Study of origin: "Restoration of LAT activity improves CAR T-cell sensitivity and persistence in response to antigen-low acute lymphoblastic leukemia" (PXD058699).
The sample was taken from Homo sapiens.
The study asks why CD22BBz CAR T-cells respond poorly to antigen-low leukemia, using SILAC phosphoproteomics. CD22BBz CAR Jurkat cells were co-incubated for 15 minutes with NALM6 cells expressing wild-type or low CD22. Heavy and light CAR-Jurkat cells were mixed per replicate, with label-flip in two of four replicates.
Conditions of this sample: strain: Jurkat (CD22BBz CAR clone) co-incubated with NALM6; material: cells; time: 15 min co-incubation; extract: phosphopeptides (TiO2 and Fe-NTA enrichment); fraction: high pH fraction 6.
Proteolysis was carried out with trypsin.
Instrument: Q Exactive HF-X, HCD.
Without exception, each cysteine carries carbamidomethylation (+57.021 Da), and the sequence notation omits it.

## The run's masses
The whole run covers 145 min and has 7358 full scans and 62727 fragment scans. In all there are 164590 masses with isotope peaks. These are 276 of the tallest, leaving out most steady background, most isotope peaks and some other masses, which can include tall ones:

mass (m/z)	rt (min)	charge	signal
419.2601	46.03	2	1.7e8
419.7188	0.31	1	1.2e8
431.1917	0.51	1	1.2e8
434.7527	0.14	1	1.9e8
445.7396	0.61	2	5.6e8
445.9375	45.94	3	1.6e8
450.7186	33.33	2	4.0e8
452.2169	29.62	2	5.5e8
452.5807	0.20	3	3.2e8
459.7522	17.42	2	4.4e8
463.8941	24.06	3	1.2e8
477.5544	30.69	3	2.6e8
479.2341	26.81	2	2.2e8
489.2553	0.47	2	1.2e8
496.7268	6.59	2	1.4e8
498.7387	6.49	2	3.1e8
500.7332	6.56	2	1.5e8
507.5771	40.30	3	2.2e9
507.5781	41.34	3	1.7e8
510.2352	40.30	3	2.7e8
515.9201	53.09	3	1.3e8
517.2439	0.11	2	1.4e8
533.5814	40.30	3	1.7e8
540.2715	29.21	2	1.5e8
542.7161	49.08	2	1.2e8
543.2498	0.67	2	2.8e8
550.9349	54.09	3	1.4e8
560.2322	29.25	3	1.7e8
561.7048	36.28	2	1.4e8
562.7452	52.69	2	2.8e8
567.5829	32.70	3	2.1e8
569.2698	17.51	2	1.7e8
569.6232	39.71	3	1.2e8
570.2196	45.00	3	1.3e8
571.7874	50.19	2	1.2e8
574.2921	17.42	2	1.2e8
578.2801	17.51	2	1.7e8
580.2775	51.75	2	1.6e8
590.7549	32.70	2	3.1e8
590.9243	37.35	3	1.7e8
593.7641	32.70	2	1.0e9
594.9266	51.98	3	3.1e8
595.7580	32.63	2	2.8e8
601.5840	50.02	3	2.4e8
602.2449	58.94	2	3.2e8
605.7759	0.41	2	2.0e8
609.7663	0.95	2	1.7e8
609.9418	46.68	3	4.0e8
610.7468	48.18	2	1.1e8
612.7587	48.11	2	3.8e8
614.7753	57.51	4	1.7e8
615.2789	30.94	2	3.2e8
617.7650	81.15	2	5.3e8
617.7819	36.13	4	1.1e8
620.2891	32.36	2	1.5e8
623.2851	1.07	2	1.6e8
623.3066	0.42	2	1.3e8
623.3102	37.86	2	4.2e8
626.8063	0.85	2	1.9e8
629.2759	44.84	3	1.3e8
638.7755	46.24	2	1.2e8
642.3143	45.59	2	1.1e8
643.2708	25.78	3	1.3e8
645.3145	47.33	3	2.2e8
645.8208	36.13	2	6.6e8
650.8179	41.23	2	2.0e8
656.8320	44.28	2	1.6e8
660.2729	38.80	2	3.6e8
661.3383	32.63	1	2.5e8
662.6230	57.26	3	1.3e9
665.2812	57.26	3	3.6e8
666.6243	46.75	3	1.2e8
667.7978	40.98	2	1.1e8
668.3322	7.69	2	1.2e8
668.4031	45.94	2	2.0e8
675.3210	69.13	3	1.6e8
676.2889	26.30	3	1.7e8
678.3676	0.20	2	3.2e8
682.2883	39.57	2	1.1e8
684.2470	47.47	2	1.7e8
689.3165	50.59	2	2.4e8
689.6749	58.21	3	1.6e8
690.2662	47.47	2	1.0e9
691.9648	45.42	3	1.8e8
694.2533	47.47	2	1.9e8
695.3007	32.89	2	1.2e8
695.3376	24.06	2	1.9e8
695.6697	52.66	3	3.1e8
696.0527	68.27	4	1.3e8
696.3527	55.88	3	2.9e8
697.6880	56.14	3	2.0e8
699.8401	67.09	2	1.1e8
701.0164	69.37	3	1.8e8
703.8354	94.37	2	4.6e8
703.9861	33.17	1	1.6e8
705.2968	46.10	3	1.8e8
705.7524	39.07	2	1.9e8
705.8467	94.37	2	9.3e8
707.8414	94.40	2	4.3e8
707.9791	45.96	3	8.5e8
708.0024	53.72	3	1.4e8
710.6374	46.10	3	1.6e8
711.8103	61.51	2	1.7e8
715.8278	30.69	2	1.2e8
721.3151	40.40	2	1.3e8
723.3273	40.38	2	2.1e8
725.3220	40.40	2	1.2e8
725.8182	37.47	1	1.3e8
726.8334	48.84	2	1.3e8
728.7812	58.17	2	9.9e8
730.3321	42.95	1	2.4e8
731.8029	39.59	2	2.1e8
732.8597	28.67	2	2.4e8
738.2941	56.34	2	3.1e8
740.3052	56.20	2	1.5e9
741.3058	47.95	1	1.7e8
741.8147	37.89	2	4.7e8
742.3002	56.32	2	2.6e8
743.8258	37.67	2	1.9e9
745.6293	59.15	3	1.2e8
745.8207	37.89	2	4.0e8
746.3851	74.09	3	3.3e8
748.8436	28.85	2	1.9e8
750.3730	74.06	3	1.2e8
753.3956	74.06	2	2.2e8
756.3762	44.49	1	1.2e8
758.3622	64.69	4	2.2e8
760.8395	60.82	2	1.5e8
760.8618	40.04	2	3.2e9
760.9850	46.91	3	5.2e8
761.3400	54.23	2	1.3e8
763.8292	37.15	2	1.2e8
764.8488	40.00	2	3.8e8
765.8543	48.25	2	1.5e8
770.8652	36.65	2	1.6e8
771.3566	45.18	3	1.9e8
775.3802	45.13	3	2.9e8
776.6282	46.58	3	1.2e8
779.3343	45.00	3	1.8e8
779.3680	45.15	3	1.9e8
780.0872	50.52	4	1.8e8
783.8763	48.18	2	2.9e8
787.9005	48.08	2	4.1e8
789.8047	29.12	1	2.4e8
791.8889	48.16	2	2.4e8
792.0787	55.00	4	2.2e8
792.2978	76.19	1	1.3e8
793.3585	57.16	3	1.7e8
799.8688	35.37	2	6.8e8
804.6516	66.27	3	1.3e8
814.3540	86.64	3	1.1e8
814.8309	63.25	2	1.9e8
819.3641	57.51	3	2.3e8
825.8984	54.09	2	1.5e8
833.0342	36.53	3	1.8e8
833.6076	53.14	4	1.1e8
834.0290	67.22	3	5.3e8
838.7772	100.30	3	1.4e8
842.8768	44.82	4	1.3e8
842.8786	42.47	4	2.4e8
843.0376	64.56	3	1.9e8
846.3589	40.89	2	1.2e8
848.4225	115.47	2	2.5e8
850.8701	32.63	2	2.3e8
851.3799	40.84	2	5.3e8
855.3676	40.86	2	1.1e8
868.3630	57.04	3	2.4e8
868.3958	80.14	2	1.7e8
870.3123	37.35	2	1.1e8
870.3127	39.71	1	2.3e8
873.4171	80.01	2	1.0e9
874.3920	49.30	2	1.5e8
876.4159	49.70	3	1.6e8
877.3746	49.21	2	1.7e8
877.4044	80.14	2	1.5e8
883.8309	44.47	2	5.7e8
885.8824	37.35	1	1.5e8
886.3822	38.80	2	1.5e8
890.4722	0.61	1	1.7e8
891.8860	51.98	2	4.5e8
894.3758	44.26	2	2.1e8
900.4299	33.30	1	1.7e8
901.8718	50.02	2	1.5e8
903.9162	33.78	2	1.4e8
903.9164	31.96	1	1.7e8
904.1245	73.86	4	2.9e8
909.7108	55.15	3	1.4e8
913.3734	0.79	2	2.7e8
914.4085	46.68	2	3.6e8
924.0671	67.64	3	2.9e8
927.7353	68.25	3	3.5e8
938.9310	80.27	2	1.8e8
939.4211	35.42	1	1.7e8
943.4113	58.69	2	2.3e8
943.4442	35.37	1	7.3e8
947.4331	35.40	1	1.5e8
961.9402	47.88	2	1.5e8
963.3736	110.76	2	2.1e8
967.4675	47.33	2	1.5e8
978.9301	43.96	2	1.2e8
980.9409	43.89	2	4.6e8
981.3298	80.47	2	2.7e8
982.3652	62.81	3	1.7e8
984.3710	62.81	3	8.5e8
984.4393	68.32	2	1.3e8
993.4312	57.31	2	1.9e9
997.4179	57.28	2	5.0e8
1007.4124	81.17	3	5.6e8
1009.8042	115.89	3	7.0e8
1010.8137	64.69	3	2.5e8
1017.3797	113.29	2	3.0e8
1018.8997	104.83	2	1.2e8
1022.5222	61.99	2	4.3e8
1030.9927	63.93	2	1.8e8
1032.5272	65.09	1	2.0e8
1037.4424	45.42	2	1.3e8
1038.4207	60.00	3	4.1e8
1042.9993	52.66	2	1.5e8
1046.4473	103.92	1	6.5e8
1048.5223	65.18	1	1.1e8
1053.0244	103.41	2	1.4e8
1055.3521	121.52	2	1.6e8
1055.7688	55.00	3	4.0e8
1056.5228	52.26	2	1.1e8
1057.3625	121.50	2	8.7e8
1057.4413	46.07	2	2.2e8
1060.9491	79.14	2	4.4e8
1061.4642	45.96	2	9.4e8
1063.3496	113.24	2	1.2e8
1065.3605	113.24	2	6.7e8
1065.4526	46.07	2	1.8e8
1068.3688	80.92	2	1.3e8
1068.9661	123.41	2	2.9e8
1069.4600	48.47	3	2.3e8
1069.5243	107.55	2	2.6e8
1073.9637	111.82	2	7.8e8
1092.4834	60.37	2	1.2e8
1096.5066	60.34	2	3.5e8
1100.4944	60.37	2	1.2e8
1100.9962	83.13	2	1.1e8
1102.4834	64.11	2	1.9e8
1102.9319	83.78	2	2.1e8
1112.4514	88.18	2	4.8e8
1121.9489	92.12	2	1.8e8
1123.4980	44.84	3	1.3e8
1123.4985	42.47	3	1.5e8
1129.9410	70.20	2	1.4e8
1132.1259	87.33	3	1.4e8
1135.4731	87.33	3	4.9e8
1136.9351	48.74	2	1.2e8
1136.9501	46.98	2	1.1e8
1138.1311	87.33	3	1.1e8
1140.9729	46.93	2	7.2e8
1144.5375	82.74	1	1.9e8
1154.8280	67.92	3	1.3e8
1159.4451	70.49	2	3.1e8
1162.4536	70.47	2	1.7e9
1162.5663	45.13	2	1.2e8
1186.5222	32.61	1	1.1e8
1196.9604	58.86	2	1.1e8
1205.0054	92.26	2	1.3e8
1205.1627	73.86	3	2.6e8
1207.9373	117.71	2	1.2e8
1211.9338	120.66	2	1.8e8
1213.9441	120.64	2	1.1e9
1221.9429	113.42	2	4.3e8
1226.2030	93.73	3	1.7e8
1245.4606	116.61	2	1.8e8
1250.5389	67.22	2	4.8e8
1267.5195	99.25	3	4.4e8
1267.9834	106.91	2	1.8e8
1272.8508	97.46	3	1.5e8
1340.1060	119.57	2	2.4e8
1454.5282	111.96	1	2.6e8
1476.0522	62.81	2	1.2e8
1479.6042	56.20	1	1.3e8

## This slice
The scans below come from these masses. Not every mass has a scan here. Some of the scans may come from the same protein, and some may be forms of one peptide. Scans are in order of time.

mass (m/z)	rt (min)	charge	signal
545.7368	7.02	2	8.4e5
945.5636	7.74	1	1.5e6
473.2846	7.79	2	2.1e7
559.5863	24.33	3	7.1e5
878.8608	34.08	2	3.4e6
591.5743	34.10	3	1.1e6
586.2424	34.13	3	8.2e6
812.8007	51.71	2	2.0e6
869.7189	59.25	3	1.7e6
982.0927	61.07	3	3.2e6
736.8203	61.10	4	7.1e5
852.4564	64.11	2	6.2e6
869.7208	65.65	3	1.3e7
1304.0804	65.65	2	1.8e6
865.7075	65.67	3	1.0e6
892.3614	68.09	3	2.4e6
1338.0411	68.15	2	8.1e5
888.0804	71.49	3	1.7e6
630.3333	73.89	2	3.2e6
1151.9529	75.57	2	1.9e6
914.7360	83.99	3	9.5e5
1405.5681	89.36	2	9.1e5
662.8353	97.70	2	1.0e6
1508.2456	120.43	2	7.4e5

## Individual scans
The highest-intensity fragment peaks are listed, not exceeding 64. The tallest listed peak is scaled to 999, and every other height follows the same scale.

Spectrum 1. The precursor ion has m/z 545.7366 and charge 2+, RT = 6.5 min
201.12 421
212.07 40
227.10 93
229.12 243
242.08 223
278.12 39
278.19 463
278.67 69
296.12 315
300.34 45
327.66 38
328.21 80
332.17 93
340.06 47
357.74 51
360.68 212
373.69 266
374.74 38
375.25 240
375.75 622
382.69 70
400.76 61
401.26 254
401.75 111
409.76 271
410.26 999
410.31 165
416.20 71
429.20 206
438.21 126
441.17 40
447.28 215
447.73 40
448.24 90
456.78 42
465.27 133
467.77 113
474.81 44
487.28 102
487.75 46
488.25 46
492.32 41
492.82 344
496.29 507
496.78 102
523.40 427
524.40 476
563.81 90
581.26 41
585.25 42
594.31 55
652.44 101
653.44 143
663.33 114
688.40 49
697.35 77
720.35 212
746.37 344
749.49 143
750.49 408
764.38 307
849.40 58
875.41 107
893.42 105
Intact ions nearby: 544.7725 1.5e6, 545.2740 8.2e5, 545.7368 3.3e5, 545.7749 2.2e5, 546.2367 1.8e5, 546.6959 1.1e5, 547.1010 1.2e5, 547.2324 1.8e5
Top hit: VETS[Phospho]EHFR[Label:13C(6)] (80%)
Protein: Lamina-associated polypeptide 2, isoforms beta/gamma (TMPO, P42167), if the peptide is right
What each peak is:
a2	201.12
b2	229.12
y2	328.21
y5-H3PO4++	332.17
y6-H3PO4++	382.69
y3-NH3	448.24
y3	465.27
y4	594.31
y5-H3PO4	663.33
y6-H3PO4	764.38
y7-H3PO4	893.42

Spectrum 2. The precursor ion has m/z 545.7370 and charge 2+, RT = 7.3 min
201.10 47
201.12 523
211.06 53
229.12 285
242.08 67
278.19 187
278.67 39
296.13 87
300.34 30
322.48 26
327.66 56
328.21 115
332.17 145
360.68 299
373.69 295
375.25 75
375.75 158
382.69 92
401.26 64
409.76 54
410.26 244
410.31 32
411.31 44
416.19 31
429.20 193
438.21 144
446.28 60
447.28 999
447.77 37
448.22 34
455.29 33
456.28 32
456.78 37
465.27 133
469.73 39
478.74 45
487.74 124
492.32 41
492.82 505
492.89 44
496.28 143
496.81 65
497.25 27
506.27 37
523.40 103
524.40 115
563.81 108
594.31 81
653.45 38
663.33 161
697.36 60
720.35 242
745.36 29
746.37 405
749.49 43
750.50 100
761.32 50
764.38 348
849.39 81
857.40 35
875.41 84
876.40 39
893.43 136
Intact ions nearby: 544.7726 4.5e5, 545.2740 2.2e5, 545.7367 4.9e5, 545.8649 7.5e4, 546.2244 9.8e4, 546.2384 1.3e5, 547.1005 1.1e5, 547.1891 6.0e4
Top hit: VETS[Phospho]EHFR[Label:13C(6)] (99%)
Protein: Lamina-associated polypeptide 2, isoforms beta/gamma (TMPO, P42167)
What each peak is:
a2	201.12
b2	229.12
y2	328.21
y5-H3PO4++	332.17
y6-H3PO4++	382.69
y3	465.27
y4	594.31
y5-H3PO4	663.33
y6-H3PO4	764.38
y7-H3PO4	893.43

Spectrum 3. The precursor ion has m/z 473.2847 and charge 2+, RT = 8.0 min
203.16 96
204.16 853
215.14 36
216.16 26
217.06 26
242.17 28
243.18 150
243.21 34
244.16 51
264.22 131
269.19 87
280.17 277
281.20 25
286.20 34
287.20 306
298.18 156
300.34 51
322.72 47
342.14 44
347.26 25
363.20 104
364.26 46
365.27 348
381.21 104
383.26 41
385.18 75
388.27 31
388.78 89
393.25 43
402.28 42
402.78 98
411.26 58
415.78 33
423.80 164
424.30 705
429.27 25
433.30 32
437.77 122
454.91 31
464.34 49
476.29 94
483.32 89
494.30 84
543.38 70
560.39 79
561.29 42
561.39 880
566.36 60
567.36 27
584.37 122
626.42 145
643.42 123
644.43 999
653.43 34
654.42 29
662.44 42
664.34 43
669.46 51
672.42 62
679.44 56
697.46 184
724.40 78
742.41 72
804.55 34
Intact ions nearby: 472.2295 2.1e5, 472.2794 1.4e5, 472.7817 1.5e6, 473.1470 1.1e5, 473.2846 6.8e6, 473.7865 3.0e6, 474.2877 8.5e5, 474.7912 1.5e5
Top hit: AK[Label:2H(4)]T[Phospho]PVTLK[Label:2H(4)] (99%)
Protein: Lamina-associated polypeptide 2, isoforms beta/gamma (TMPO, P42167)
What each peak is:
b2	204.16
internal TL	215.14
b5-H3PO4++	242.17
y2	264.22
internal PVT-H2O	280.17
y5++	281.20
b3-H3PO4	287.20
internal PVT	298.18
y6-H3PO4++	322.72
y3-H2O	347.26
y3	365.27
b3	385.18
y7-H3PO4++	388.78
internal PVTL	411.26
parent-H3PO4++	424.30
y7++	437.77
y4	464.34
b5-H3PO4	483.32
y5-H2O	543.38
y5	561.39
b6-H3PO4	584.37
y6-H3PO4	644.43
b6-H2O	664.34
b7-H3PO4	697.46
y6-H2O	724.40
y6	742.41

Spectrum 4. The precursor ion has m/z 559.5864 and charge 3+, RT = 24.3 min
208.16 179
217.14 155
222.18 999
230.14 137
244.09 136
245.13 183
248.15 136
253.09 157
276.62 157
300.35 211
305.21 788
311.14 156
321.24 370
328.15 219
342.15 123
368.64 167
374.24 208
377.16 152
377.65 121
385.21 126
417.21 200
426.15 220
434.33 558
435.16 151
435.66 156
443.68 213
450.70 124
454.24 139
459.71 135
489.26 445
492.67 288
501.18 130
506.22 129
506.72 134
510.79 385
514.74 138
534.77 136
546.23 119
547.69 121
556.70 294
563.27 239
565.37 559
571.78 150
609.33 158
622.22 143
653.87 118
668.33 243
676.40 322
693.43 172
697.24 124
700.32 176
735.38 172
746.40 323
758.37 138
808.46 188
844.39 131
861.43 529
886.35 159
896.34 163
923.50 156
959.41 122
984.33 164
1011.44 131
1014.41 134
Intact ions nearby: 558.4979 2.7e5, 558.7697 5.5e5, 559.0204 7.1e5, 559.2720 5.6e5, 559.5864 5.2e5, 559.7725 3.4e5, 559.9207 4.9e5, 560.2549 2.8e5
Top hit: K[Label:2H(4)]DHS[Phospho]DSDDQMLVAK[Label:2H(4)] (60%); alternatively K[Label:2H(4)]DHSDS[Phospho]DDQMLVAK[Label:2H(4)] (40%)
Too few site-determining ions to place the modification firmly.
Protein: G patch domain-containing protein 2 (GPATCH2, Q9NW75)
What each peak is, taking the likeliest candidate:
internal ML-CO	217.14
y2	222.18
b2-H2O	230.14
internal DQ	244.09
internal ML	245.13
b2	248.15
internal DH	253.09
y3	321.24
b6-H2O++	368.64
b3	385.21
b7-H2O++	426.15
y4	434.33
b7++	435.16
b7++ isotope	435.66
b8-H3PO4++	443.68
b4-H3PO4	454.24
b8++	492.67
b9-H2O++	547.69
b9++	556.70
y10++	563.27
y5	565.37
b10++	622.22
y6-NH3	676.40
y6	693.43
y7	808.46
b8-H3PO4	886.35
b8	984.33
b9-H3PO4	1014.41

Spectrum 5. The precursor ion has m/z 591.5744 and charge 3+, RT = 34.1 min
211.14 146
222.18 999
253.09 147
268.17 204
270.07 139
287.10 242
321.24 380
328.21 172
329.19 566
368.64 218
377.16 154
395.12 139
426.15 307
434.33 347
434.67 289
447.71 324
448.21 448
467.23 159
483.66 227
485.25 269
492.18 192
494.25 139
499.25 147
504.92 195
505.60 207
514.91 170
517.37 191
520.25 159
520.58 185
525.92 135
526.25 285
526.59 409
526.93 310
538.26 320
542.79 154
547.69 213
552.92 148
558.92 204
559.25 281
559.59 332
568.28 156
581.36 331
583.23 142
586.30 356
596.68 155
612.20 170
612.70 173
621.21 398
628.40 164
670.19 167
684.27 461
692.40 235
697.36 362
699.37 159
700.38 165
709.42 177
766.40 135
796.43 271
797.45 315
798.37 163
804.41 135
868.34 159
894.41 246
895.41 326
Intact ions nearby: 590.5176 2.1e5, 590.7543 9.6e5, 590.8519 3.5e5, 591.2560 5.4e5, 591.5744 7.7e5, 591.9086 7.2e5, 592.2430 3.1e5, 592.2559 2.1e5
Top hit: K[Label:2H(4)]DHS[Phospho]DS[Phospho]DDQM[Oxidation]LVAK[Label:2H(4)] (90%)
Protein: G patch domain-containing protein 2 (GPATCH2, Q9NW75)
What each peak is:
y2	222.18
y3	321.24
b7-H3PO4++	426.15
y4	434.33
b8-H3PO4++	483.66
y5-CH4SO	517.37
b9-H3PO4++	547.69
parent-H3PO4+++	558.92
y5	581.36
b9++	596.68
b10-H3PO4++	621.21
b10++	670.19
y6-NH3	692.40
y6	709.42

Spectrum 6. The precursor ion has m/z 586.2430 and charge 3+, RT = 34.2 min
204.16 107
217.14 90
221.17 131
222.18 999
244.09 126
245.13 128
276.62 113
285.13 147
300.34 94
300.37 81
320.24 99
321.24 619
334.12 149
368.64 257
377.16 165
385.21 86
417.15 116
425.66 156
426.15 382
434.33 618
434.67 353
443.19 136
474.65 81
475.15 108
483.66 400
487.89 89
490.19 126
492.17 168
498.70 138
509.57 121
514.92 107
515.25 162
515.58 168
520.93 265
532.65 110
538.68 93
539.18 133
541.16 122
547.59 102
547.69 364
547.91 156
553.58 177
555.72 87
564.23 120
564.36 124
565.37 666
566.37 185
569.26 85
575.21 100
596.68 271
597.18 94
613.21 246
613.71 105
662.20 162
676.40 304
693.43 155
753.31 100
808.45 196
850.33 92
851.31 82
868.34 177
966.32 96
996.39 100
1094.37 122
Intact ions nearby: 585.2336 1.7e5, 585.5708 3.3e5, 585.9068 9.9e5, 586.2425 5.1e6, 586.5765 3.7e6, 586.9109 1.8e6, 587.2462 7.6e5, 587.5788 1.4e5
Against scan 5, this peptide measures about 15.99 Da lighter. The peaks in common include that scan's b9++, y2, y3 and y4. Moved by the same mass, divided by the ion's charge: that scan's b10++ to 662.20, y5 to 565.37, y6 to 693.43.
Top hit: K[Label:2H(4)]DHS[Phospho]DS[Phospho]DDQMLVAK[Label:2H(4)] (99%)
Protein: G patch domain-containing protein 2 (GPATCH2, Q9NW75)
What each peak is:
y2-H2O	204.16
internal ML-CO	217.14
y2	222.18
internal DQ	244.09
internal ML	245.13
b5-H3PO4++	285.13
y3	321.24
b5++	334.12
b6-H3PO4++	368.64
b3	385.21
b7-H3PO4++	426.15
y4	434.33
b8-H3PO4++	483.66
b8++	532.65
b9-H3PO4++	547.69
parent-H3PO4+++	553.58
y5	565.37
b5-H3PO4	569.26
b9++	596.68
b10-H3PO4++	613.21
b10++	662.20
y6-NH3	676.40
y6	693.43
y7	808.45
b8-H3PO4	966.32
b9-H3PO4	1094.37

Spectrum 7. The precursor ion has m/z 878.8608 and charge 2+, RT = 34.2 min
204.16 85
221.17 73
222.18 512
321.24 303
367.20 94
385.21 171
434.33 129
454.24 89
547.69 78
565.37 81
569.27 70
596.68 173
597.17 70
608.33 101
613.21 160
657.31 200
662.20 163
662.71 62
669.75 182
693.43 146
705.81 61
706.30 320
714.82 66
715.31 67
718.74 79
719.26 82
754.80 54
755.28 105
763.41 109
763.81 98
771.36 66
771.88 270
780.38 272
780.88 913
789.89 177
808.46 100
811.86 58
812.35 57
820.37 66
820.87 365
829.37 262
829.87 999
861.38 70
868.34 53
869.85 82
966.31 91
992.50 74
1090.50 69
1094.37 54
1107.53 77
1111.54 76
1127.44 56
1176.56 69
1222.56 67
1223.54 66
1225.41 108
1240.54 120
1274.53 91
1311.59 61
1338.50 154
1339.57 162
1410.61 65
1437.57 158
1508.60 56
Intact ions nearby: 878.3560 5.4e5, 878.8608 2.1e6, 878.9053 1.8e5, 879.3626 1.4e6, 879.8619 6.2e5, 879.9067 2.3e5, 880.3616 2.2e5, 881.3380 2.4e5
Same neutral mass as scan 6, in a different charge state and at about the same time. Recurring here: scan 6's b3, b9++, b10++, y2, y3, y4, y5 and y6.
Top hit: K[Label:2H(4)]DHS[Phospho]DS[Phospho]DDQMLVAK[Label:2H(4)] (99%)
Protein: G patch domain-containing protein 2 (GPATCH2, Q9NW75)
What each peak is:
y2-H2O	204.16
y2	222.18
y3	321.24
b3-H2O	367.20
b3	385.21
y4	434.33
b4-H3PO4	454.24
b9-H3PO4++	547.69
y5	565.37
b5-H3PO4	569.27
b9++	596.68
b10-H3PO4++	613.21
b10++	662.20
b11-H3PO4++	669.75
y6	693.43
y12-H3PO4++	706.30
b11++	718.74
y12++	755.28
y13-H3PO4++	763.81
parent-H3PO4++	829.87
parent-H2O++	869.85
b8-H3PO4	966.31
y9-H3PO4	992.50
b9-H3PO4	1094.37
y10-H3PO4	1107.53
b10-H3PO4	1225.41
y11-H3PO4	1274.53
b11-H3PO4	1338.50
b12-H3PO4	1437.57
b13-H3PO4	1508.60

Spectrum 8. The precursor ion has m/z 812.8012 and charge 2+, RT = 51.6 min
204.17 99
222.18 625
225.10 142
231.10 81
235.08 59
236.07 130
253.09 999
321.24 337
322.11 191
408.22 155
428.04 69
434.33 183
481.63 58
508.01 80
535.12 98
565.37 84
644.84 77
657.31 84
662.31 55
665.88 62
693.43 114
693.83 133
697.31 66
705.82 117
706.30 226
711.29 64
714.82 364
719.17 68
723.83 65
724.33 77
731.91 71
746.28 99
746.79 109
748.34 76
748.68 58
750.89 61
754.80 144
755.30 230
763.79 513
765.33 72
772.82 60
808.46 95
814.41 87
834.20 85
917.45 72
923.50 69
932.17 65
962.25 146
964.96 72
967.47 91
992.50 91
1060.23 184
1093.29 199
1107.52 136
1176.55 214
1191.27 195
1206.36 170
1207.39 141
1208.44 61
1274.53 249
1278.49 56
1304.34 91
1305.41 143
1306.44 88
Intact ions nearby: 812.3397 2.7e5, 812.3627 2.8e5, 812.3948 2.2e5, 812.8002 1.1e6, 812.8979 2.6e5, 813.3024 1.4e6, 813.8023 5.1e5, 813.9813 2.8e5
Compared with scan 7, this peptide measures about 132.12 Da lighter. The peaks in common include scan 7's y2, y3, y4, y5, y6 and y12++. Moved by the same mass: scan 7's b3 to 253.09 (b2 here).
Top hit: DHS[Phospho]DS[Phospho]DDQMLVAK[Label:2H(4)] (99%)
Protein: G patch domain-containing protein 2 (GPATCH2, Q9NW75)
What each peak is:
y2-H2O	204.17
y2	222.18
a2	225.10
b2-H2O	235.08
b2	253.09
y3	321.24
b3-H3PO4	322.11
y4	434.33
b8-H3PO4++	481.63
b4	535.12
y5	565.37
y6	693.43
y12-H3PO4++	706.30
b6-H3PO4	719.17
y12-H2O++	746.28
y12++	755.30
y7	808.46
b7-H3PO4	834.20
y8	923.50
b7	932.17
b8-H3PO4	962.25
y9-H3PO4	992.50
b8	1060.23
b9-H3PO4	1093.29
y10-H3PO4	1107.52
b9	1191.27
b10-H3PO4	1206.36
y11-H3PO4	1274.53
b10	1304.34

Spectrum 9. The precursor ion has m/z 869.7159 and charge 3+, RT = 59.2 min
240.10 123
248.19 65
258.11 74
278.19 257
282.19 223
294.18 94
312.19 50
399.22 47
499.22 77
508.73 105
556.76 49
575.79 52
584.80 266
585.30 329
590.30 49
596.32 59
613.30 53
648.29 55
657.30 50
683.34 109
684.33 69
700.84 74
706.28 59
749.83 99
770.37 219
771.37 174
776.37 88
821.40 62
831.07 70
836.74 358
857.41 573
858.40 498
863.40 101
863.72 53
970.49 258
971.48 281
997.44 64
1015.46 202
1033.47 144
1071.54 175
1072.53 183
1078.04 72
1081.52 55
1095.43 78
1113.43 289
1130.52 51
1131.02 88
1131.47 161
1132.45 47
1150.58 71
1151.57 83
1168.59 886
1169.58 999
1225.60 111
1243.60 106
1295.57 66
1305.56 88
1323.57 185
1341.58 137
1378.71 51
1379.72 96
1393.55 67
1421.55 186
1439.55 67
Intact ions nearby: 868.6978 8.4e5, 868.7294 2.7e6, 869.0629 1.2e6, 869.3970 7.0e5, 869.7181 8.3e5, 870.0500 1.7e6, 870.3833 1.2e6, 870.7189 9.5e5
Top hit: EQGTES[Phospho]R[Label:13C(6)]SST[Phospho]PLPTISSSAENTR[Label:13C(6)] (20%); alternatively EQGT[Phospho]ESR[Label:13C(6)]SST[Phospho]PLPTISSSAENTR[Label:13C(6)] (15%); alternatively EQGTESR[Label:13C(6)]SS[Phospho]T[Phospho]PLPTISSSAENTR[Label:13C(6)] (15%); alternatively EQGTESR[Label:13C(6)]S[Phospho]ST[Phospho]PLPTISSSAENTR[Label:13C(6)] (15%)
Too few site-determining ions to place the modification firmly.
Protein: Lamina-associated polypeptide 2, isoforms beta/gamma (TMPO, P42167), if the peptide is right
What each peak is, taking the likeliest candidate:
b2-H2O	240.10
b2	258.11
y2	282.19
internal LPT-H2O	294.18
internal LPT	312.19
internal PTIS	399.22
y11-H2O++	575.79
y11++	584.80
y5	596.32
y6	683.34
y7	770.37
y14-H2O++	771.37
b7-H3PO4	776.37
y8	857.41
y16-H2O++	858.40
b8-H3PO4	863.40
parent-H2O+++	863.72
y9	970.49
y10	1071.54
y11-H2O	1150.58
y11-NH3	1151.57
y11	1168.59
b12-H3PO4	1341.58
y13	1378.71
b12-H2O	1421.55
b12	1439.55

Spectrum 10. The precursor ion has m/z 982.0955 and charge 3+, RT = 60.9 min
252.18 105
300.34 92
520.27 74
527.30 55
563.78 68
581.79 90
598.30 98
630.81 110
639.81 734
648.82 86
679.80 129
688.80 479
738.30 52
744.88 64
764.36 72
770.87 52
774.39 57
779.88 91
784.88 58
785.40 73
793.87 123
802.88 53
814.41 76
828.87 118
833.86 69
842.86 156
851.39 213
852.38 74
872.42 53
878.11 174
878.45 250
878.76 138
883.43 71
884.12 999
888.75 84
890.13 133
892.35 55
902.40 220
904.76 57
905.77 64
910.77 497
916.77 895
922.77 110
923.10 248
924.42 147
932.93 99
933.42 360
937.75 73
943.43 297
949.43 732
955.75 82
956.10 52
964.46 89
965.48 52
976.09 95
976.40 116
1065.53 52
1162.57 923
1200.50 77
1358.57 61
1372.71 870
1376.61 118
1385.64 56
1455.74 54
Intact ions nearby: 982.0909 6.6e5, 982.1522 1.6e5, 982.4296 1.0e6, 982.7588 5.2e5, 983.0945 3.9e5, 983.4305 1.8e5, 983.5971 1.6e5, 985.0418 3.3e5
Top hit: LREQGTES[Phospho]RSS[Phospho]T[Phospho]PLPTISSSAENTR (30%); alternatively LREQGTES[Phospho]RS[Phospho]ST[Phospho]PLPTISSSAENTR (25%); alternatively LREQGTESRS[Phospho]S[Phospho]T[Phospho]PLPTISSSAENTR (25%); alternatively LREQGTES[Phospho]RS[Phospho]S[Phospho]TPLPTISSSAENTR (5%)
Too few site-determining ions to place the modification firmly.
Protein: Lamina-associated polypeptide 2, isoforms beta/gamma (TMPO, P42167)
What each peak is, taking the likeliest candidate:
b9-H3PO4++	520.27
b4	527.30
b10-H3PO4++	563.78
y11++	581.79
y7	764.36
b7	814.41
b14-H3PO4++	842.86
y8	851.39
b8-H3PO4	883.43
parent-H3PO4+++	949.43
parent-H2O+++	976.09
y10	1065.53
y11	1162.57
y21-H2O++	1200.50
y13	1372.71
y14-H3PO4	1455.74

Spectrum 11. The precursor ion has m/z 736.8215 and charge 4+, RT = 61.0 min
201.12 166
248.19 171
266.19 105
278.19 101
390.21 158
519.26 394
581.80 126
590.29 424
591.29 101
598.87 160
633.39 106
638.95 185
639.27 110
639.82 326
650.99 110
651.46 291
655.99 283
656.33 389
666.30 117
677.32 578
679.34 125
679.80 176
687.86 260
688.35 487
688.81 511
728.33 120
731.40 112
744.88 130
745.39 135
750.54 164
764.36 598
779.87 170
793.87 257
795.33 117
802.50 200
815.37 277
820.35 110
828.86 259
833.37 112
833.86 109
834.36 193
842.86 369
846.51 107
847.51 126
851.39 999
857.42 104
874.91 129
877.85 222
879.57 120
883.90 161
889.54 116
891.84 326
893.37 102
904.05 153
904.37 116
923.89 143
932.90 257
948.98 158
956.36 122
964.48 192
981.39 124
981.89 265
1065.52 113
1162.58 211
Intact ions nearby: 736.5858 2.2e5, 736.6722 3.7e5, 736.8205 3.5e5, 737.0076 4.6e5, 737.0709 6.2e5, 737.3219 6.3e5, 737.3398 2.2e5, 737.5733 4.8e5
Top hit: LREQGTES[Phospho]RSS[Phospho]T[Phospho]PLPTISSSAENTR (15%); alternatively LREQGTESRS[Phospho]S[Phospho]T[Phospho]PLPTISSSAENTR (15%); alternatively LREQGT[Phospho]ESRSS[Phospho]T[Phospho]PLPTISSSAENTR (10%); alternatively LREQGTES[Phospho]RS[Phospho]ST[Phospho]PLPTISSSAENTR (10%)
Too few site-determining ions to place the modification firmly.
Protein: Lamina-associated polypeptide 2, isoforms beta/gamma (TMPO, P42167), if the peptide is right
What each peak is, taking the likeliest candidate:
y3	390.21
y4	519.26
y11++	581.80
y5	590.29
y6	677.32
y7	764.36
y8-H2O	833.37
y8-NH3	834.36
b14-H3PO4++	842.86
y8	851.39
b14++	891.84
y16++	904.37
y9	964.48
b8	981.39
b16-H2O++	981.89
y10	1065.52
y11	1162.58

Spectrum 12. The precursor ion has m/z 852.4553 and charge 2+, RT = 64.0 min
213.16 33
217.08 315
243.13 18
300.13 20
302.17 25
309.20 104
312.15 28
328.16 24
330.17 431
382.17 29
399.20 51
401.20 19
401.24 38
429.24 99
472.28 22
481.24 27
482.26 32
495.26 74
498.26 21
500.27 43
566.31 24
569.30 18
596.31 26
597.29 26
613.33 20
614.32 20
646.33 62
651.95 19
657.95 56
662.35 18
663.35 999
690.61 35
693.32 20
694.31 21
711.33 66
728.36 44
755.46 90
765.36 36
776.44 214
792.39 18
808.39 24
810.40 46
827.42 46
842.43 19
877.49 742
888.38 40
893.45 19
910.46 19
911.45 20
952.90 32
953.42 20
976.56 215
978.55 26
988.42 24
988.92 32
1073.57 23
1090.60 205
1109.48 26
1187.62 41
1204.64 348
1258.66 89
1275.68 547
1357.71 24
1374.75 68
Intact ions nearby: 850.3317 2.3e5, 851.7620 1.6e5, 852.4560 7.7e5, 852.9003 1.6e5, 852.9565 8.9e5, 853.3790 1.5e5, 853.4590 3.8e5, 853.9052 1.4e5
Top hit: SELVANNVTLPAGEQR[Label:13C(6)] (99%)
Protein: Lamina-associated polypeptide 2, isoforms beta/gamma (TMPO, P42167)
What each peak is:
internal LV	213.16
b2	217.08
internal EL	243.13
internal ANN	300.13
a3	302.17
y2	309.20
b3-H2O	312.15
internal NNV	328.16
b3	330.17
internal VANN	399.20
a4	401.24
b4	429.24
a5	472.28
b5-H2O	482.26
y4	495.26
b5	500.27
b6-H2O	596.31
b6-NH3	597.29
b6	614.32
y6-NH3	646.33
y6	663.35
b7-NH3	711.33
b7	728.36
y7	776.44
b8-NH3	810.40
b8	827.42
y8	877.49
b9-H2O	910.46
b9-NH3	911.45
y9	976.56
y10-NH3	1073.57
y10	1090.60
y11-NH3	1187.62
y11	1204.64
y12-NH3	1258.66
y12	1275.68
y13-NH3	1357.71
y13	1374.75

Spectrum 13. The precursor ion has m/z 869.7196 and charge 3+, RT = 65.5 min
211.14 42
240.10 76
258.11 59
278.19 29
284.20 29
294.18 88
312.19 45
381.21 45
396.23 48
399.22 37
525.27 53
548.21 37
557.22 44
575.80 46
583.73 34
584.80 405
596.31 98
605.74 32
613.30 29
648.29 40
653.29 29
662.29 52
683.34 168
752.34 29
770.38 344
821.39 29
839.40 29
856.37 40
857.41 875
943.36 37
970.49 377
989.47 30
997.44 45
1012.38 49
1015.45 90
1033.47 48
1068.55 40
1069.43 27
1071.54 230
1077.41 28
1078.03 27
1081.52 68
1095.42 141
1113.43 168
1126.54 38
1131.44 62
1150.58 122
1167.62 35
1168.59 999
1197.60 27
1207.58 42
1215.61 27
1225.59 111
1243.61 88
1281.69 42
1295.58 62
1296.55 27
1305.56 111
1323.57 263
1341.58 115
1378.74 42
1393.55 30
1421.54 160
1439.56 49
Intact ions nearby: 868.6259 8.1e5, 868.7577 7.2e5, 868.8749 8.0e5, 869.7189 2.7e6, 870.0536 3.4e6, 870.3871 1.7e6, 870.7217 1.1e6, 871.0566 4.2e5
Top hit: EQGT[Phospho]ESR[Label:13C(6)]SST[Phospho]PLPTISSSAENTR[Label:13C(6)] (15%); alternatively EQGT[Phospho]ESR[Label:13C(6)]S[Phospho]STPLPTISSSAENTR[Label:13C(6)] (15%); alternatively EQGT[Phospho]ES[Phospho]R[Label:13C(6)]SSTPLPTISSSAENTR[Label:13C(6)] (15%); alternatively EQGTES[Phospho]R[Label:13C(6)]SST[Phospho]PLPTISSSAENTR[Label:13C(6)] (10%)
Too few site-determining ions to place the modification firmly.
Protein: Lamina-associated polypeptide 2, isoforms beta/gamma (TMPO, P42167), if the peptide is right
What each peak is, taking the likeliest candidate:
internal PL	211.14
b2-H2O	240.10
b2	258.11
internal LPT-H2O	294.18
internal LPT	312.19
y3	396.23
internal PTIS	399.22
y4	525.27
y11-H2O++	575.80
y11++	584.80
y5	596.31
y6	683.34
y7	770.38
y8-H2O	839.40
y8	857.41
b8-H2O	943.36
y9	970.49
y10	1071.54
y21-H3PO4++	1126.54
b10-H3PO4	1131.44
y11-H2O	1150.58
y11	1168.59
b12-H3PO4	1341.58
y13	1378.74
b12-H2O	1421.54
b12	1439.56

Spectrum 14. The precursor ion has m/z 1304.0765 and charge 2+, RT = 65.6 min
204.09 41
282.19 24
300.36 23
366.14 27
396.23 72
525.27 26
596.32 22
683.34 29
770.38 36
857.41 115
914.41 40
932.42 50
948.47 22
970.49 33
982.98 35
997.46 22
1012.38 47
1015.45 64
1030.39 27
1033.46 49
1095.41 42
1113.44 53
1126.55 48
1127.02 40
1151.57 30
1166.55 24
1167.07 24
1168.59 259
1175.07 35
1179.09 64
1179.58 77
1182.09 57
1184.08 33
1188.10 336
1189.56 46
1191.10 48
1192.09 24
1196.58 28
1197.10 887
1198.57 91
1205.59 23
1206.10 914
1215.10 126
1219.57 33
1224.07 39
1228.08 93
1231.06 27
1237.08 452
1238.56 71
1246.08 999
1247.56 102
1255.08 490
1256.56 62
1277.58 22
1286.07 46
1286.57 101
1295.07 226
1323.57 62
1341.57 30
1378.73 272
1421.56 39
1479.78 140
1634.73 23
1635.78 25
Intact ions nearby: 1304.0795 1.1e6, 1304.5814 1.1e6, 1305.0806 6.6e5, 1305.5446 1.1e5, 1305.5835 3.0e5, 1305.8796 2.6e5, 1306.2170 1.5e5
Top hit: EQGTES[Phospho]R[Label:13C(6)]SS[Phospho]TPLPTISSSAENTR[Label:13C(6)] (55%); alternatively EQGTES[Phospho]R[Label:13C(6)]S[Phospho]STPLPTISSSAENTR[Label:13C(6)] (15%); alternatively EQGT[Phospho]ESR[Label:13C(6)]SS[Phospho]TPLPTISSSAENTR[Label:13C(6)] (10%); alternatively EQGTESR[Label:13C(6)]S[Phospho]S[Phospho]TPLPTISSSAENTR[Label:13C(6)] (10%)
Too few site-determining ions to place the modification firmly.
Protein: Lamina-associated polypeptide 2, isoforms beta/gamma (TMPO, P42167)
What each peak is, taking the likeliest candidate:
y2	282.19
y3	396.23
y4	525.27
y5	596.32
y6	683.34
y7	770.38
y8	857.41
y17++	948.47
y9	970.49
y18-H3PO4++	982.98
b9-H3PO4	1030.39
y21-H3PO4++	1126.55
y11-NH3	1151.57
y11	1168.59
y22-NH3++	1231.06
parent-H3PO4++	1255.08
parent-H2O++	1295.07
b12-H3PO4	1341.57
y13	1378.73
b12-H2O	1421.56
y14	1479.78

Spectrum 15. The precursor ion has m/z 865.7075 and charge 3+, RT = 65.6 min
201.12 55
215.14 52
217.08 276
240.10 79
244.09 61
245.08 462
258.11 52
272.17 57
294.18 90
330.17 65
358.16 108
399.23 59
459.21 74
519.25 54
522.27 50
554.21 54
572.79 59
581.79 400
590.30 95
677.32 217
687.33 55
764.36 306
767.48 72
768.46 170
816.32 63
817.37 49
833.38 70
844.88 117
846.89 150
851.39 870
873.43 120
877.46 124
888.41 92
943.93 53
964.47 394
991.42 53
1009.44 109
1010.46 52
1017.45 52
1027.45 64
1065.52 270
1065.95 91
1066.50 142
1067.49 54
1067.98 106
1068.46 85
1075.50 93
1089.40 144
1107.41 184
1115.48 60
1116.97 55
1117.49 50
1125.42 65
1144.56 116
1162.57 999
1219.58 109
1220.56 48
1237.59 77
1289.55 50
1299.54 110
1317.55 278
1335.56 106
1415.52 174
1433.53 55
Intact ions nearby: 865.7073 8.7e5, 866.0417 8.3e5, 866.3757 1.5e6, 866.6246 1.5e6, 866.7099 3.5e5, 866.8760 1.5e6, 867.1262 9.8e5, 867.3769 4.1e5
Top hit: EQGTES[Phospho]RSST[Phospho]PLPTISSSAENTR (15%); alternatively EQGT[Phospho]ESRSST[Phospho]PLPTISSSAENTR (15%); alternatively EQGTESRSS[Phospho]T[Phospho]PLPTISSSAENTR (10%); alternatively EQGTESRS[Phospho]ST[Phospho]PLPTISSSAENTR (10%)
Too few site-determining ions to place the modification firmly.
Protein: Lamina-associated polypeptide 2, isoforms beta/gamma (TMPO, P42167), if the peptide is right
What each peak is, taking the likeliest candidate:
internal IS	201.12
internal TI	215.14
b2-H2O	240.10
internal EN	244.09
b2	258.11
internal PTIS	399.23
y4	519.25
y11-H2O++	572.79
y11++	581.79
y5	590.30
y6	677.32
y7	764.36
b14++	816.32
y8-H2O	833.38
y8	851.39
y9	964.47
y10	1065.52
b10-H3PO4	1125.42
y11-H2O	1144.56
y11	1162.57
b12-H3PO4	1335.56
b12-H2O	1415.52
b12	1433.53

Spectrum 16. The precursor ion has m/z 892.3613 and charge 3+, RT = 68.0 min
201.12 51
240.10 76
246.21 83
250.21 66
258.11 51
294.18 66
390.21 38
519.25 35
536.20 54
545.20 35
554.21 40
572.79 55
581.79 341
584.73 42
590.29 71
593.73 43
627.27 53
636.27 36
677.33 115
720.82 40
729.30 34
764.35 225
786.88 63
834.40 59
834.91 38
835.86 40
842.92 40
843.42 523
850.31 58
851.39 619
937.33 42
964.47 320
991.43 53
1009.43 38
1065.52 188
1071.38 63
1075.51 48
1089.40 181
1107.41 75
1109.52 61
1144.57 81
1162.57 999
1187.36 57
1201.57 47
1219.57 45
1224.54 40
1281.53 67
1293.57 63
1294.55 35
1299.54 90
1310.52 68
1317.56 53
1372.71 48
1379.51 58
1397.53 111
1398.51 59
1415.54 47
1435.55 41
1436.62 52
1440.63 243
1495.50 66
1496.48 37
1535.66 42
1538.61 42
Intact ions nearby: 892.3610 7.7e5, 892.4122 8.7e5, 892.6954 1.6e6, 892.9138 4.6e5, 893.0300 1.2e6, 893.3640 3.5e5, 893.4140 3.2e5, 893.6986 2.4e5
Top hit: EQGT[Phospho]ES[Phospho]RSST[Phospho]PLPTISSSAENTR (30%); alternatively EQGT[Phospho]ESRS[Phospho]ST[Phospho]PLPTISSSAENTR (15%); alternatively EQGT[Phospho]ESRSS[Phospho]T[Phospho]PLPTISSSAENTR (10%); alternatively EQGT[Phospho]ES[Phospho]RSS[Phospho]TPLPTISSSAENTR (10%)
Too few site-determining ions to place the modification firmly.
Protein: Lamina-associated polypeptide 2, isoforms beta/gamma (TMPO, P42167), if the peptide is right
What each peak is, taking the likeliest candidate:
internal IS	201.12
b2-H2O	240.10
b2	258.11
y3	390.21
y4	519.25
y11-H2O++	572.79
y11++	581.79
y5	590.29
y6	677.33
y7	764.35
b7-H3PO4	850.31
y8	851.39
b8-H3PO4	937.33
y9	964.47
y10	1065.52
y11-H2O	1144.57
y11	1162.57
y13	1372.71
b12-H2O	1495.50
b12-NH3	1496.48

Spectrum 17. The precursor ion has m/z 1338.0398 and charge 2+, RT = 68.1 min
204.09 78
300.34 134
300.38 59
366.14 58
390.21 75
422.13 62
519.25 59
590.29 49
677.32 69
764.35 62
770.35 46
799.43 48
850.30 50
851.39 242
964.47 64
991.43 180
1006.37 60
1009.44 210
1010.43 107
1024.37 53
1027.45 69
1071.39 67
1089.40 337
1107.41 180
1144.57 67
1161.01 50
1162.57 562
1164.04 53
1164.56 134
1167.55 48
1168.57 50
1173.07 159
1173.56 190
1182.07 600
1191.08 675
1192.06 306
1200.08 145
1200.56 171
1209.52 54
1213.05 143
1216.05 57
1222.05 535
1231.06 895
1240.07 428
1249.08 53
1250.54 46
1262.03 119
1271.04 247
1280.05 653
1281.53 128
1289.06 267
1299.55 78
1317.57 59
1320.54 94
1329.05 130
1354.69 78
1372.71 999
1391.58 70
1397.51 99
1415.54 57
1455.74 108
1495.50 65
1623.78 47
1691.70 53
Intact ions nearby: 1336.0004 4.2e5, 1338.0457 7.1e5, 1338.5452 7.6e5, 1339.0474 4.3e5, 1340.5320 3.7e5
Top hit: EQGT[Phospho]ESRSS[Phospho]T[Phospho]PLPTISSSAENTR (20%); alternatively EQGTES[Phospho]RSS[Phospho]T[Phospho]PLPTISSSAENTR (20%); alternatively EQGTESRS[Phospho]S[Phospho]T[Phospho]PLPTISSSAENTR (20%); alternatively EQGT[Phospho]ESRS[Phospho]ST[Phospho]PLPTISSSAENTR (10%)
Too few site-determining ions to place the modification firmly.
Protein: Lamina-associated polypeptide 2, isoforms beta/gamma (TMPO, P42167), if the peptide is right
What each peak is, taking the likeliest candidate:
y3	390.21
y4	519.25
y5	590.29
y6	677.32
y7	764.35
b7-H2O	850.30
y8	851.39
y9	964.47
b9-H3PO4	1024.37
y11-H2O	1144.57
y11	1162.57
parent-H3PO4++	1289.06
parent-H2O++	1329.05
y13-H2O	1354.69
y13	1372.71
y14-H3PO4	1455.74
b12-H2O	1495.50

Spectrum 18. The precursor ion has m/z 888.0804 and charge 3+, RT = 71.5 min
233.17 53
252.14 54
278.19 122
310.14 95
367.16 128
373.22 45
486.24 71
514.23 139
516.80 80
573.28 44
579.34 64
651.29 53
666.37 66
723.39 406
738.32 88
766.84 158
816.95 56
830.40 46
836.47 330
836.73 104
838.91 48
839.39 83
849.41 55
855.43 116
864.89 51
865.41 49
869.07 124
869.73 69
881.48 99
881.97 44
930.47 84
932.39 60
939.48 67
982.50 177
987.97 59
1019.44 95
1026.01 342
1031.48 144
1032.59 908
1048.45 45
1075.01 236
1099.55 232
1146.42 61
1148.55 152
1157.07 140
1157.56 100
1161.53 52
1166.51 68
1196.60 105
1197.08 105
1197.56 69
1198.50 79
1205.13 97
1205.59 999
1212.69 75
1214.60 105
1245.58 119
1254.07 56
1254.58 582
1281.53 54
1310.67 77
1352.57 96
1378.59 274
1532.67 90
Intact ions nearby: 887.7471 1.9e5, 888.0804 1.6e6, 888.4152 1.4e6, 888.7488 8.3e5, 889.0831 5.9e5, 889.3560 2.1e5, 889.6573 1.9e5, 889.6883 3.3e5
Top hit: GPPDFSSDEER[Label:13C(6)]EPT[Phospho]PVLGSGAAAAGR[Label:13C(6)] (99%)
Protein: Lamina-associated polypeptide 2, isoforms beta/gamma (TMPO, P42167)
What each peak is:
b3	252.14
internal PPD	310.14
b4	367.16
a5	486.24
b5	514.23
y12++	516.80
y7	579.34
y8	666.37
y9	723.39
b14-H3PO4++	766.84
y17-H3PO4++	816.95
y10	836.47
parent-H3PO4+++	855.43
b16-H3PO4++	864.89
y25+++	869.07
y18-H3PO4++	881.48
y18++	930.47
y20-H3PO4++	982.50
y19++	987.97
y21-H3PO4++	1026.01
y20++	1031.48
y12	1032.59
y21++	1075.01
y22-H3PO4++	1099.55
y22++	1148.55
y23-H3PO4++	1157.07
y13-NH3	1196.60
y24-H3PO4++	1205.59
y14-H3PO4	1212.69
y24-H2O++	1245.58
y24++	1254.58
y14	1310.67
b12	1352.57
b14-H3PO4	1532.67

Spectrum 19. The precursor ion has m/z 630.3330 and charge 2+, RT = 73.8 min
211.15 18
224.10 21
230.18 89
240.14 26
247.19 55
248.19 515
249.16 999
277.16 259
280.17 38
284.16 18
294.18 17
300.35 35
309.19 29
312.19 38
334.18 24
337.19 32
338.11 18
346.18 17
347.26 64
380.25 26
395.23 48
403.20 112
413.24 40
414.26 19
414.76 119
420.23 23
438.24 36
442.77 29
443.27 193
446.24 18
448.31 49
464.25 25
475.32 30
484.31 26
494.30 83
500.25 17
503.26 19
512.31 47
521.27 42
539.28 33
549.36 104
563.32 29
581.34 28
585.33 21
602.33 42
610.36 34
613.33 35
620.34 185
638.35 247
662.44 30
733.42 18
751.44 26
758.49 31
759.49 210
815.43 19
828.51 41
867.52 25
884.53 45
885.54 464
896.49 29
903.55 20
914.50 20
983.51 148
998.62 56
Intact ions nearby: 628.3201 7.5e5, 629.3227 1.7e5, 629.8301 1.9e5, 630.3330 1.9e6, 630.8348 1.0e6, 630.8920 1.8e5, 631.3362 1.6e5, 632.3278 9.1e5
Top hit: YLGS[Phospho]PITTVPK[Label:2H(4)] (99%)
Protein: M-phase inducer phosphatase 3 (CDC25C, P30307)
What each peak is:
internal PI	211.15
y2-H2O	230.18
y2	248.19
a2	249.16
b2	277.16
internal PIT-H2O	294.18
internal PIT	312.19
b3	334.18
internal LGS[Phospho]	338.11
y3	347.26
y7++	380.25
b4-H3PO4	403.20
internal PITT	413.24
y8-H3PO4++	414.76
y9-H3PO4++	443.27
y4	448.31
b5-H3PO4	500.25
internal PITTV	512.31
y5	549.36
y6	662.44
y7	759.49
b8-H3PO4	815.43
y8-H3PO4	828.51
y9-H3PO4	885.54
b9-H3PO4	914.50
y9	983.51
y10-H3PO4	998.62

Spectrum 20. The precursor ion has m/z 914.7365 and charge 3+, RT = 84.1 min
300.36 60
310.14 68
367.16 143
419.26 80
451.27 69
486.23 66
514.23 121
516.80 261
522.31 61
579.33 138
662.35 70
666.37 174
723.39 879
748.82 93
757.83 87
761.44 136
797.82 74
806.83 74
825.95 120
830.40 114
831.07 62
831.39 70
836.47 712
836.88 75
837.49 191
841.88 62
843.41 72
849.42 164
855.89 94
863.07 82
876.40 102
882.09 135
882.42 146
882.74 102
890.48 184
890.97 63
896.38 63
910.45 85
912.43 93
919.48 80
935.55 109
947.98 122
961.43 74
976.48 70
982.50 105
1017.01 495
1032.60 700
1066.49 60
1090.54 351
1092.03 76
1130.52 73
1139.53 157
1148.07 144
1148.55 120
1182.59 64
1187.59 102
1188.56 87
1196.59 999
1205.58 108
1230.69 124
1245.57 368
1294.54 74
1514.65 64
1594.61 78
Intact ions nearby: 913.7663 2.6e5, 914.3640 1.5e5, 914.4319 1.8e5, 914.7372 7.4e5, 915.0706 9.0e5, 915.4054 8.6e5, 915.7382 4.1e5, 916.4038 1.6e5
Relative to scan 18, the neutral mass is about 79.97 Da heavier. Recurring here: scan 18's b4, b5, y7, y8, y9, y10, y12 and y12++. Moved by the same mass, divided by the ion's charge: that scan's y24++ to 1294.54.
Top hit: GPPDFS[Phospho]S[Phospho]DEER[Label:13C(6)]EPTPVLGSGAAAAGR[Label:13C(6)] (99%)
Protein: Lamina-associated polypeptide 2, isoforms beta/gamma (TMPO, P42167)
What each peak is:
internal PPD	310.14
b4	367.16
y5	451.27
a5	486.23
b5	514.23
y12++	516.80
y6	522.31
y7	579.33
y8	666.37
y9	723.39
y16++	761.44
b14-H3PO4++	806.83
y17++	825.95
y10	836.47
y18++	890.48
y11	935.55
y19++	947.98
b17-H3PO4++	961.43
y20-H3PO4++	982.50
y12	1032.60
y22-H3PO4++	1139.53
y14	1230.69
y24-H3PO4++	1245.57
y24++	1294.54

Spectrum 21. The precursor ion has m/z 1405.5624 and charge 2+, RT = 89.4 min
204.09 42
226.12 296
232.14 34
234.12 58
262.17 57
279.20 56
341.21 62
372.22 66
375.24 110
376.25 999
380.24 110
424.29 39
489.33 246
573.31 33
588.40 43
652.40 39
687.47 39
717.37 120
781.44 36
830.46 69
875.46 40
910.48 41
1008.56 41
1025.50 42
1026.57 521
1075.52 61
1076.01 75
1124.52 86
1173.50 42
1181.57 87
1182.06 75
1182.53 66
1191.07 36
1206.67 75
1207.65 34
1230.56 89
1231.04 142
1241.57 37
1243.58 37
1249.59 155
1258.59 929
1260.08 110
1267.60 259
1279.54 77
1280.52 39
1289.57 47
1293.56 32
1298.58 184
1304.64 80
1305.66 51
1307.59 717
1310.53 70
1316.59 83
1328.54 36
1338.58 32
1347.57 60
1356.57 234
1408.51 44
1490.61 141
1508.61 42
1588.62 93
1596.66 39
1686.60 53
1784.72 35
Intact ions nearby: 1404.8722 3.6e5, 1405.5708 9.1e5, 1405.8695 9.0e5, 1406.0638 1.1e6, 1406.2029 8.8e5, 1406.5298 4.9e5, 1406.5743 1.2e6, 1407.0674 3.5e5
Top hit: GPPDFS[Phospho]S[Phospho]DEEREPT[Phospho]PVLGSGAAAAGR (80%)
Protein: Lamina-associated polypeptide 2, isoforms beta/gamma (TMPO, P42167), if the peptide is right
What each peak is:
y2	232.14
b3-H2O	234.12
y7	573.31
y9	717.37
y10	830.46
y18-H3PO4++	875.46
y12-H2O	1008.56
y12	1026.57
y22-H3PO4++	1173.50
y14-H3PO4	1206.67
y24-H3PO4++	1279.54
y14	1304.64
y24++	1328.54
parent-H3PO4++	1356.57
b12-H3PO4	1408.51

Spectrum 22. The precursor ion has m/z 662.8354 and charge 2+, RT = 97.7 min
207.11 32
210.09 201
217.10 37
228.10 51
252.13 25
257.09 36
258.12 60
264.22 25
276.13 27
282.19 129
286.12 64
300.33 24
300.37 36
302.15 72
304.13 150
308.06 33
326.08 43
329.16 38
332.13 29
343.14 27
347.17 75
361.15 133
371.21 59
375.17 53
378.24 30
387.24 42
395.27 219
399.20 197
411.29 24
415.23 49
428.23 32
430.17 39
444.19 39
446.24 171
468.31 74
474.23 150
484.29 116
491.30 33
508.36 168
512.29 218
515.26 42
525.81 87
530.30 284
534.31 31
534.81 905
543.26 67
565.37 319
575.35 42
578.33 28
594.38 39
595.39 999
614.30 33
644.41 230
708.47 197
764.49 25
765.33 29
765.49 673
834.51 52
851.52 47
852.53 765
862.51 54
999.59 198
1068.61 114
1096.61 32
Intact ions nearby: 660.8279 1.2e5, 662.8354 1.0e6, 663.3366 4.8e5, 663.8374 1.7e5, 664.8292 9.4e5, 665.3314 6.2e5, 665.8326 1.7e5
Top hit: ASS[Phospho]FSGISILTR[Label:13C(6)] (95%)
Protein: R3H domain-containing protein 2 (R3HDM2, Q9Y2K5)
What each peak is:
b3-H3PO4	228.10
y2	282.19
b3-H2O	308.06
b3	326.08
b4-H3PO4	375.17
y3-NH3	378.24
y3	395.27
y9-H2O++	491.30
y4	508.36
y10-H3PO4++	534.81
y11-H3PO4++	578.33
y5	595.39
y6	708.47
y7	765.49
y8-H2O	834.51
y8	852.53
y9	999.59
y10-H3PO4	1068.61

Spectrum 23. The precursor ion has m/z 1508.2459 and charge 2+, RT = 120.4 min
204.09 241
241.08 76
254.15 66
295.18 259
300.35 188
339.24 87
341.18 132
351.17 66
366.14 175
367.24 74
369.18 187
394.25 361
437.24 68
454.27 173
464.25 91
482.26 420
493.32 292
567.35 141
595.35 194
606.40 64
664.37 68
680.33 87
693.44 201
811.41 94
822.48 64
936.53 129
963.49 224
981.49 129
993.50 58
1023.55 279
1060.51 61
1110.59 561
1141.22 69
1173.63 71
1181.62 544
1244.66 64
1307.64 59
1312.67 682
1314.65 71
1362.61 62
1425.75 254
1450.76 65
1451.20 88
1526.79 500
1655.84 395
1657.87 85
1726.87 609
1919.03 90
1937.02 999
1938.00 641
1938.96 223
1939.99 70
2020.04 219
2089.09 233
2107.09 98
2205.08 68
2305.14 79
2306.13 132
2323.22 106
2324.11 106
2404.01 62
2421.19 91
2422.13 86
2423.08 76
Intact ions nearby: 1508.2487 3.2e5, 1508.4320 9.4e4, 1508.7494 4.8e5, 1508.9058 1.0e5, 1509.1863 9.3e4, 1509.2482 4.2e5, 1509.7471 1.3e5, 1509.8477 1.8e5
Top hit: IDGPVISEST[Phospho]PIAETIMASSNESLVVNR[Label:13C(6)] (80%); alternatively IDGPVISES[Phospho]TPIAETIMASSNESLVVNR[Label:13C(6)] (15%)
Too few site-determining ions to place the modification firmly.
Protein: Lamina-associated polypeptide 2, isoforms beta/gamma (TMPO, P42167)
What each peak is, taking the likeliest candidate:
internal GPV	254.15
y2	295.18
internal GPVI	367.24
internal DGPV	369.18
y3	394.25
a5	454.27
b5-H2O	464.25
b5	482.26
y4	493.32
a6	567.35
b6	595.35
y5	606.40
b7-H2O	664.37
y6	693.44
b8	811.41
y7	822.48
y8	936.53
b10-H3PO4	981.49
y9	1023.55
y10	1110.59
y11	1181.62
y12	1312.67
y13	1425.75
y14	1526.79
y15	1655.84
y16	1726.87
y18-H2O	1919.03
y18	1937.02
y19-H3PO4	2020.04
y20-H3PO4	2107.09
y20	2205.08

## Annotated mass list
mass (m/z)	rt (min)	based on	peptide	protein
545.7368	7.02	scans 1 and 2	VETS[Phospho]EHFR[Label:13C(6)]	TMPO
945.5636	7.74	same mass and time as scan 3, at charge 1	AK[Label:2H(4)]T[Phospho]PVTLK[Label:2H(4)]	TMPO
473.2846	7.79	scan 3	AK[Label:2H(4)]T[Phospho]PVTLK[Label:2H(4)]	TMPO
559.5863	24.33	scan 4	K[Label:2H(4)]DHS[Phospho]DSDDQMLVAK[Label:2H(4)] (site uncertain)	GPATCH2
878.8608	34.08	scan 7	K[Label:2H(4)]DHS[Phospho]DS[Phospho]DDQMLVAK[Label:2H(4)]	GPATCH2
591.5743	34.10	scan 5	K[Label:2H(4)]DHS[Phospho]DS[Phospho]DDQM[Oxidation]LVAK[Label:2H(4)]	GPATCH2
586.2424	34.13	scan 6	K[Label:2H(4)]DHS[Phospho]DS[Phospho]DDQMLVAK[Label:2H(4)]	GPATCH2
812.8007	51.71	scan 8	DHS[Phospho]DS[Phospho]DDQMLVAK[Label:2H(4)]	GPATCH2
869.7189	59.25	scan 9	EQGTES[Phospho]R[Label:13C(6)]SST[Phospho]PLPTISSSAENTR[Label:13C(6)] (only a guess)	TMPO, if the peptide is right
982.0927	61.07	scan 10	LREQGTES[Phospho]RSS[Phospho]T[Phospho]PLPTISSSAENTR (site uncertain)	TMPO
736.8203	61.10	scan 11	LREQGTES[Phospho]RSS[Phospho]T[Phospho]PLPTISSSAENTR (only a guess)	TMPO, if the peptide is right
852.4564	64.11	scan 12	SELVANNVTLPAGEQR[Label:13C(6)]	TMPO
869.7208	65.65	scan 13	EQGT[Phospho]ESR[Label:13C(6)]SST[Phospho]PLPTISSSAENTR[Label:13C(6)] (only a guess)	TMPO, if the peptide is right
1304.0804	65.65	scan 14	EQGTES[Phospho]R[Label:13C(6)]SS[Phospho]TPLPTISSSAENTR[Label:13C(6)] (site uncertain)	TMPO
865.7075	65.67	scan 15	EQGTES[Phospho]RSST[Phospho]PLPTISSSAENTR (only a guess)	TMPO, if the peptide is right
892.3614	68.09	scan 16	EQGT[Phospho]ES[Phospho]RSST[Phospho]PLPTISSSAENTR (only a guess)	TMPO, if the peptide is right
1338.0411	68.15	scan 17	EQGT[Phospho]ESRSS[Phospho]T[Phospho]PLPTISSSAENTR (only a guess)	TMPO, if the peptide is right
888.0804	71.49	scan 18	GPPDFSSDEER[Label:13C(6)]EPT[Phospho]PVLGSGAAAAGR[Label:13C(6)]	TMPO
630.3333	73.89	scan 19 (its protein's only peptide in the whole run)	YLGS[Phospho]PITTVPK[Label:2H(4)]	CDC25C (rests on one peptide)
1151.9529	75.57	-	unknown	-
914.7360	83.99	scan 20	GPPDFS[Phospho]S[Phospho]DEER[Label:13C(6)]EPTPVLGSGAAAAGR[Label:13C(6)]	TMPO
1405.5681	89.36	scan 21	GPPDFS[Phospho]S[Phospho]DEEREPT[Phospho]PVLGSGAAAAGR (uncertain)	TMPO, if the peptide is right
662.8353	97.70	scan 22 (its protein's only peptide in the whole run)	ASS[Phospho]FSGISILTR[Label:13C(6)]	R3HDM2 (rests on one peptide)
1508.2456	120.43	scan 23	IDGPVISEST[Phospho]PIAETIMASSNESLVVNR[Label:13C(6)] (site uncertain)	TMPO

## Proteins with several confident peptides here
- Scans 2, 3, 10, 12, 14, 18, 20 and 23: 7 peptides of Lamina-associated polypeptide 2, isoforms beta/gamma (TMPO, P42167). These scans cover residues 18-33, 61-86, 149-173, 206-213 and 262-297 of its 454 residues. Scans 1, 9, 11, 13, 15, 16, 17 and 21 may belong here too.
- Scans 4, 5, 6, 7 and 8: 2 peptides of G patch domain-containing protein 2 (GPATCH2, Q9NW75). These scans cover residues 112-125 of its 528 residues.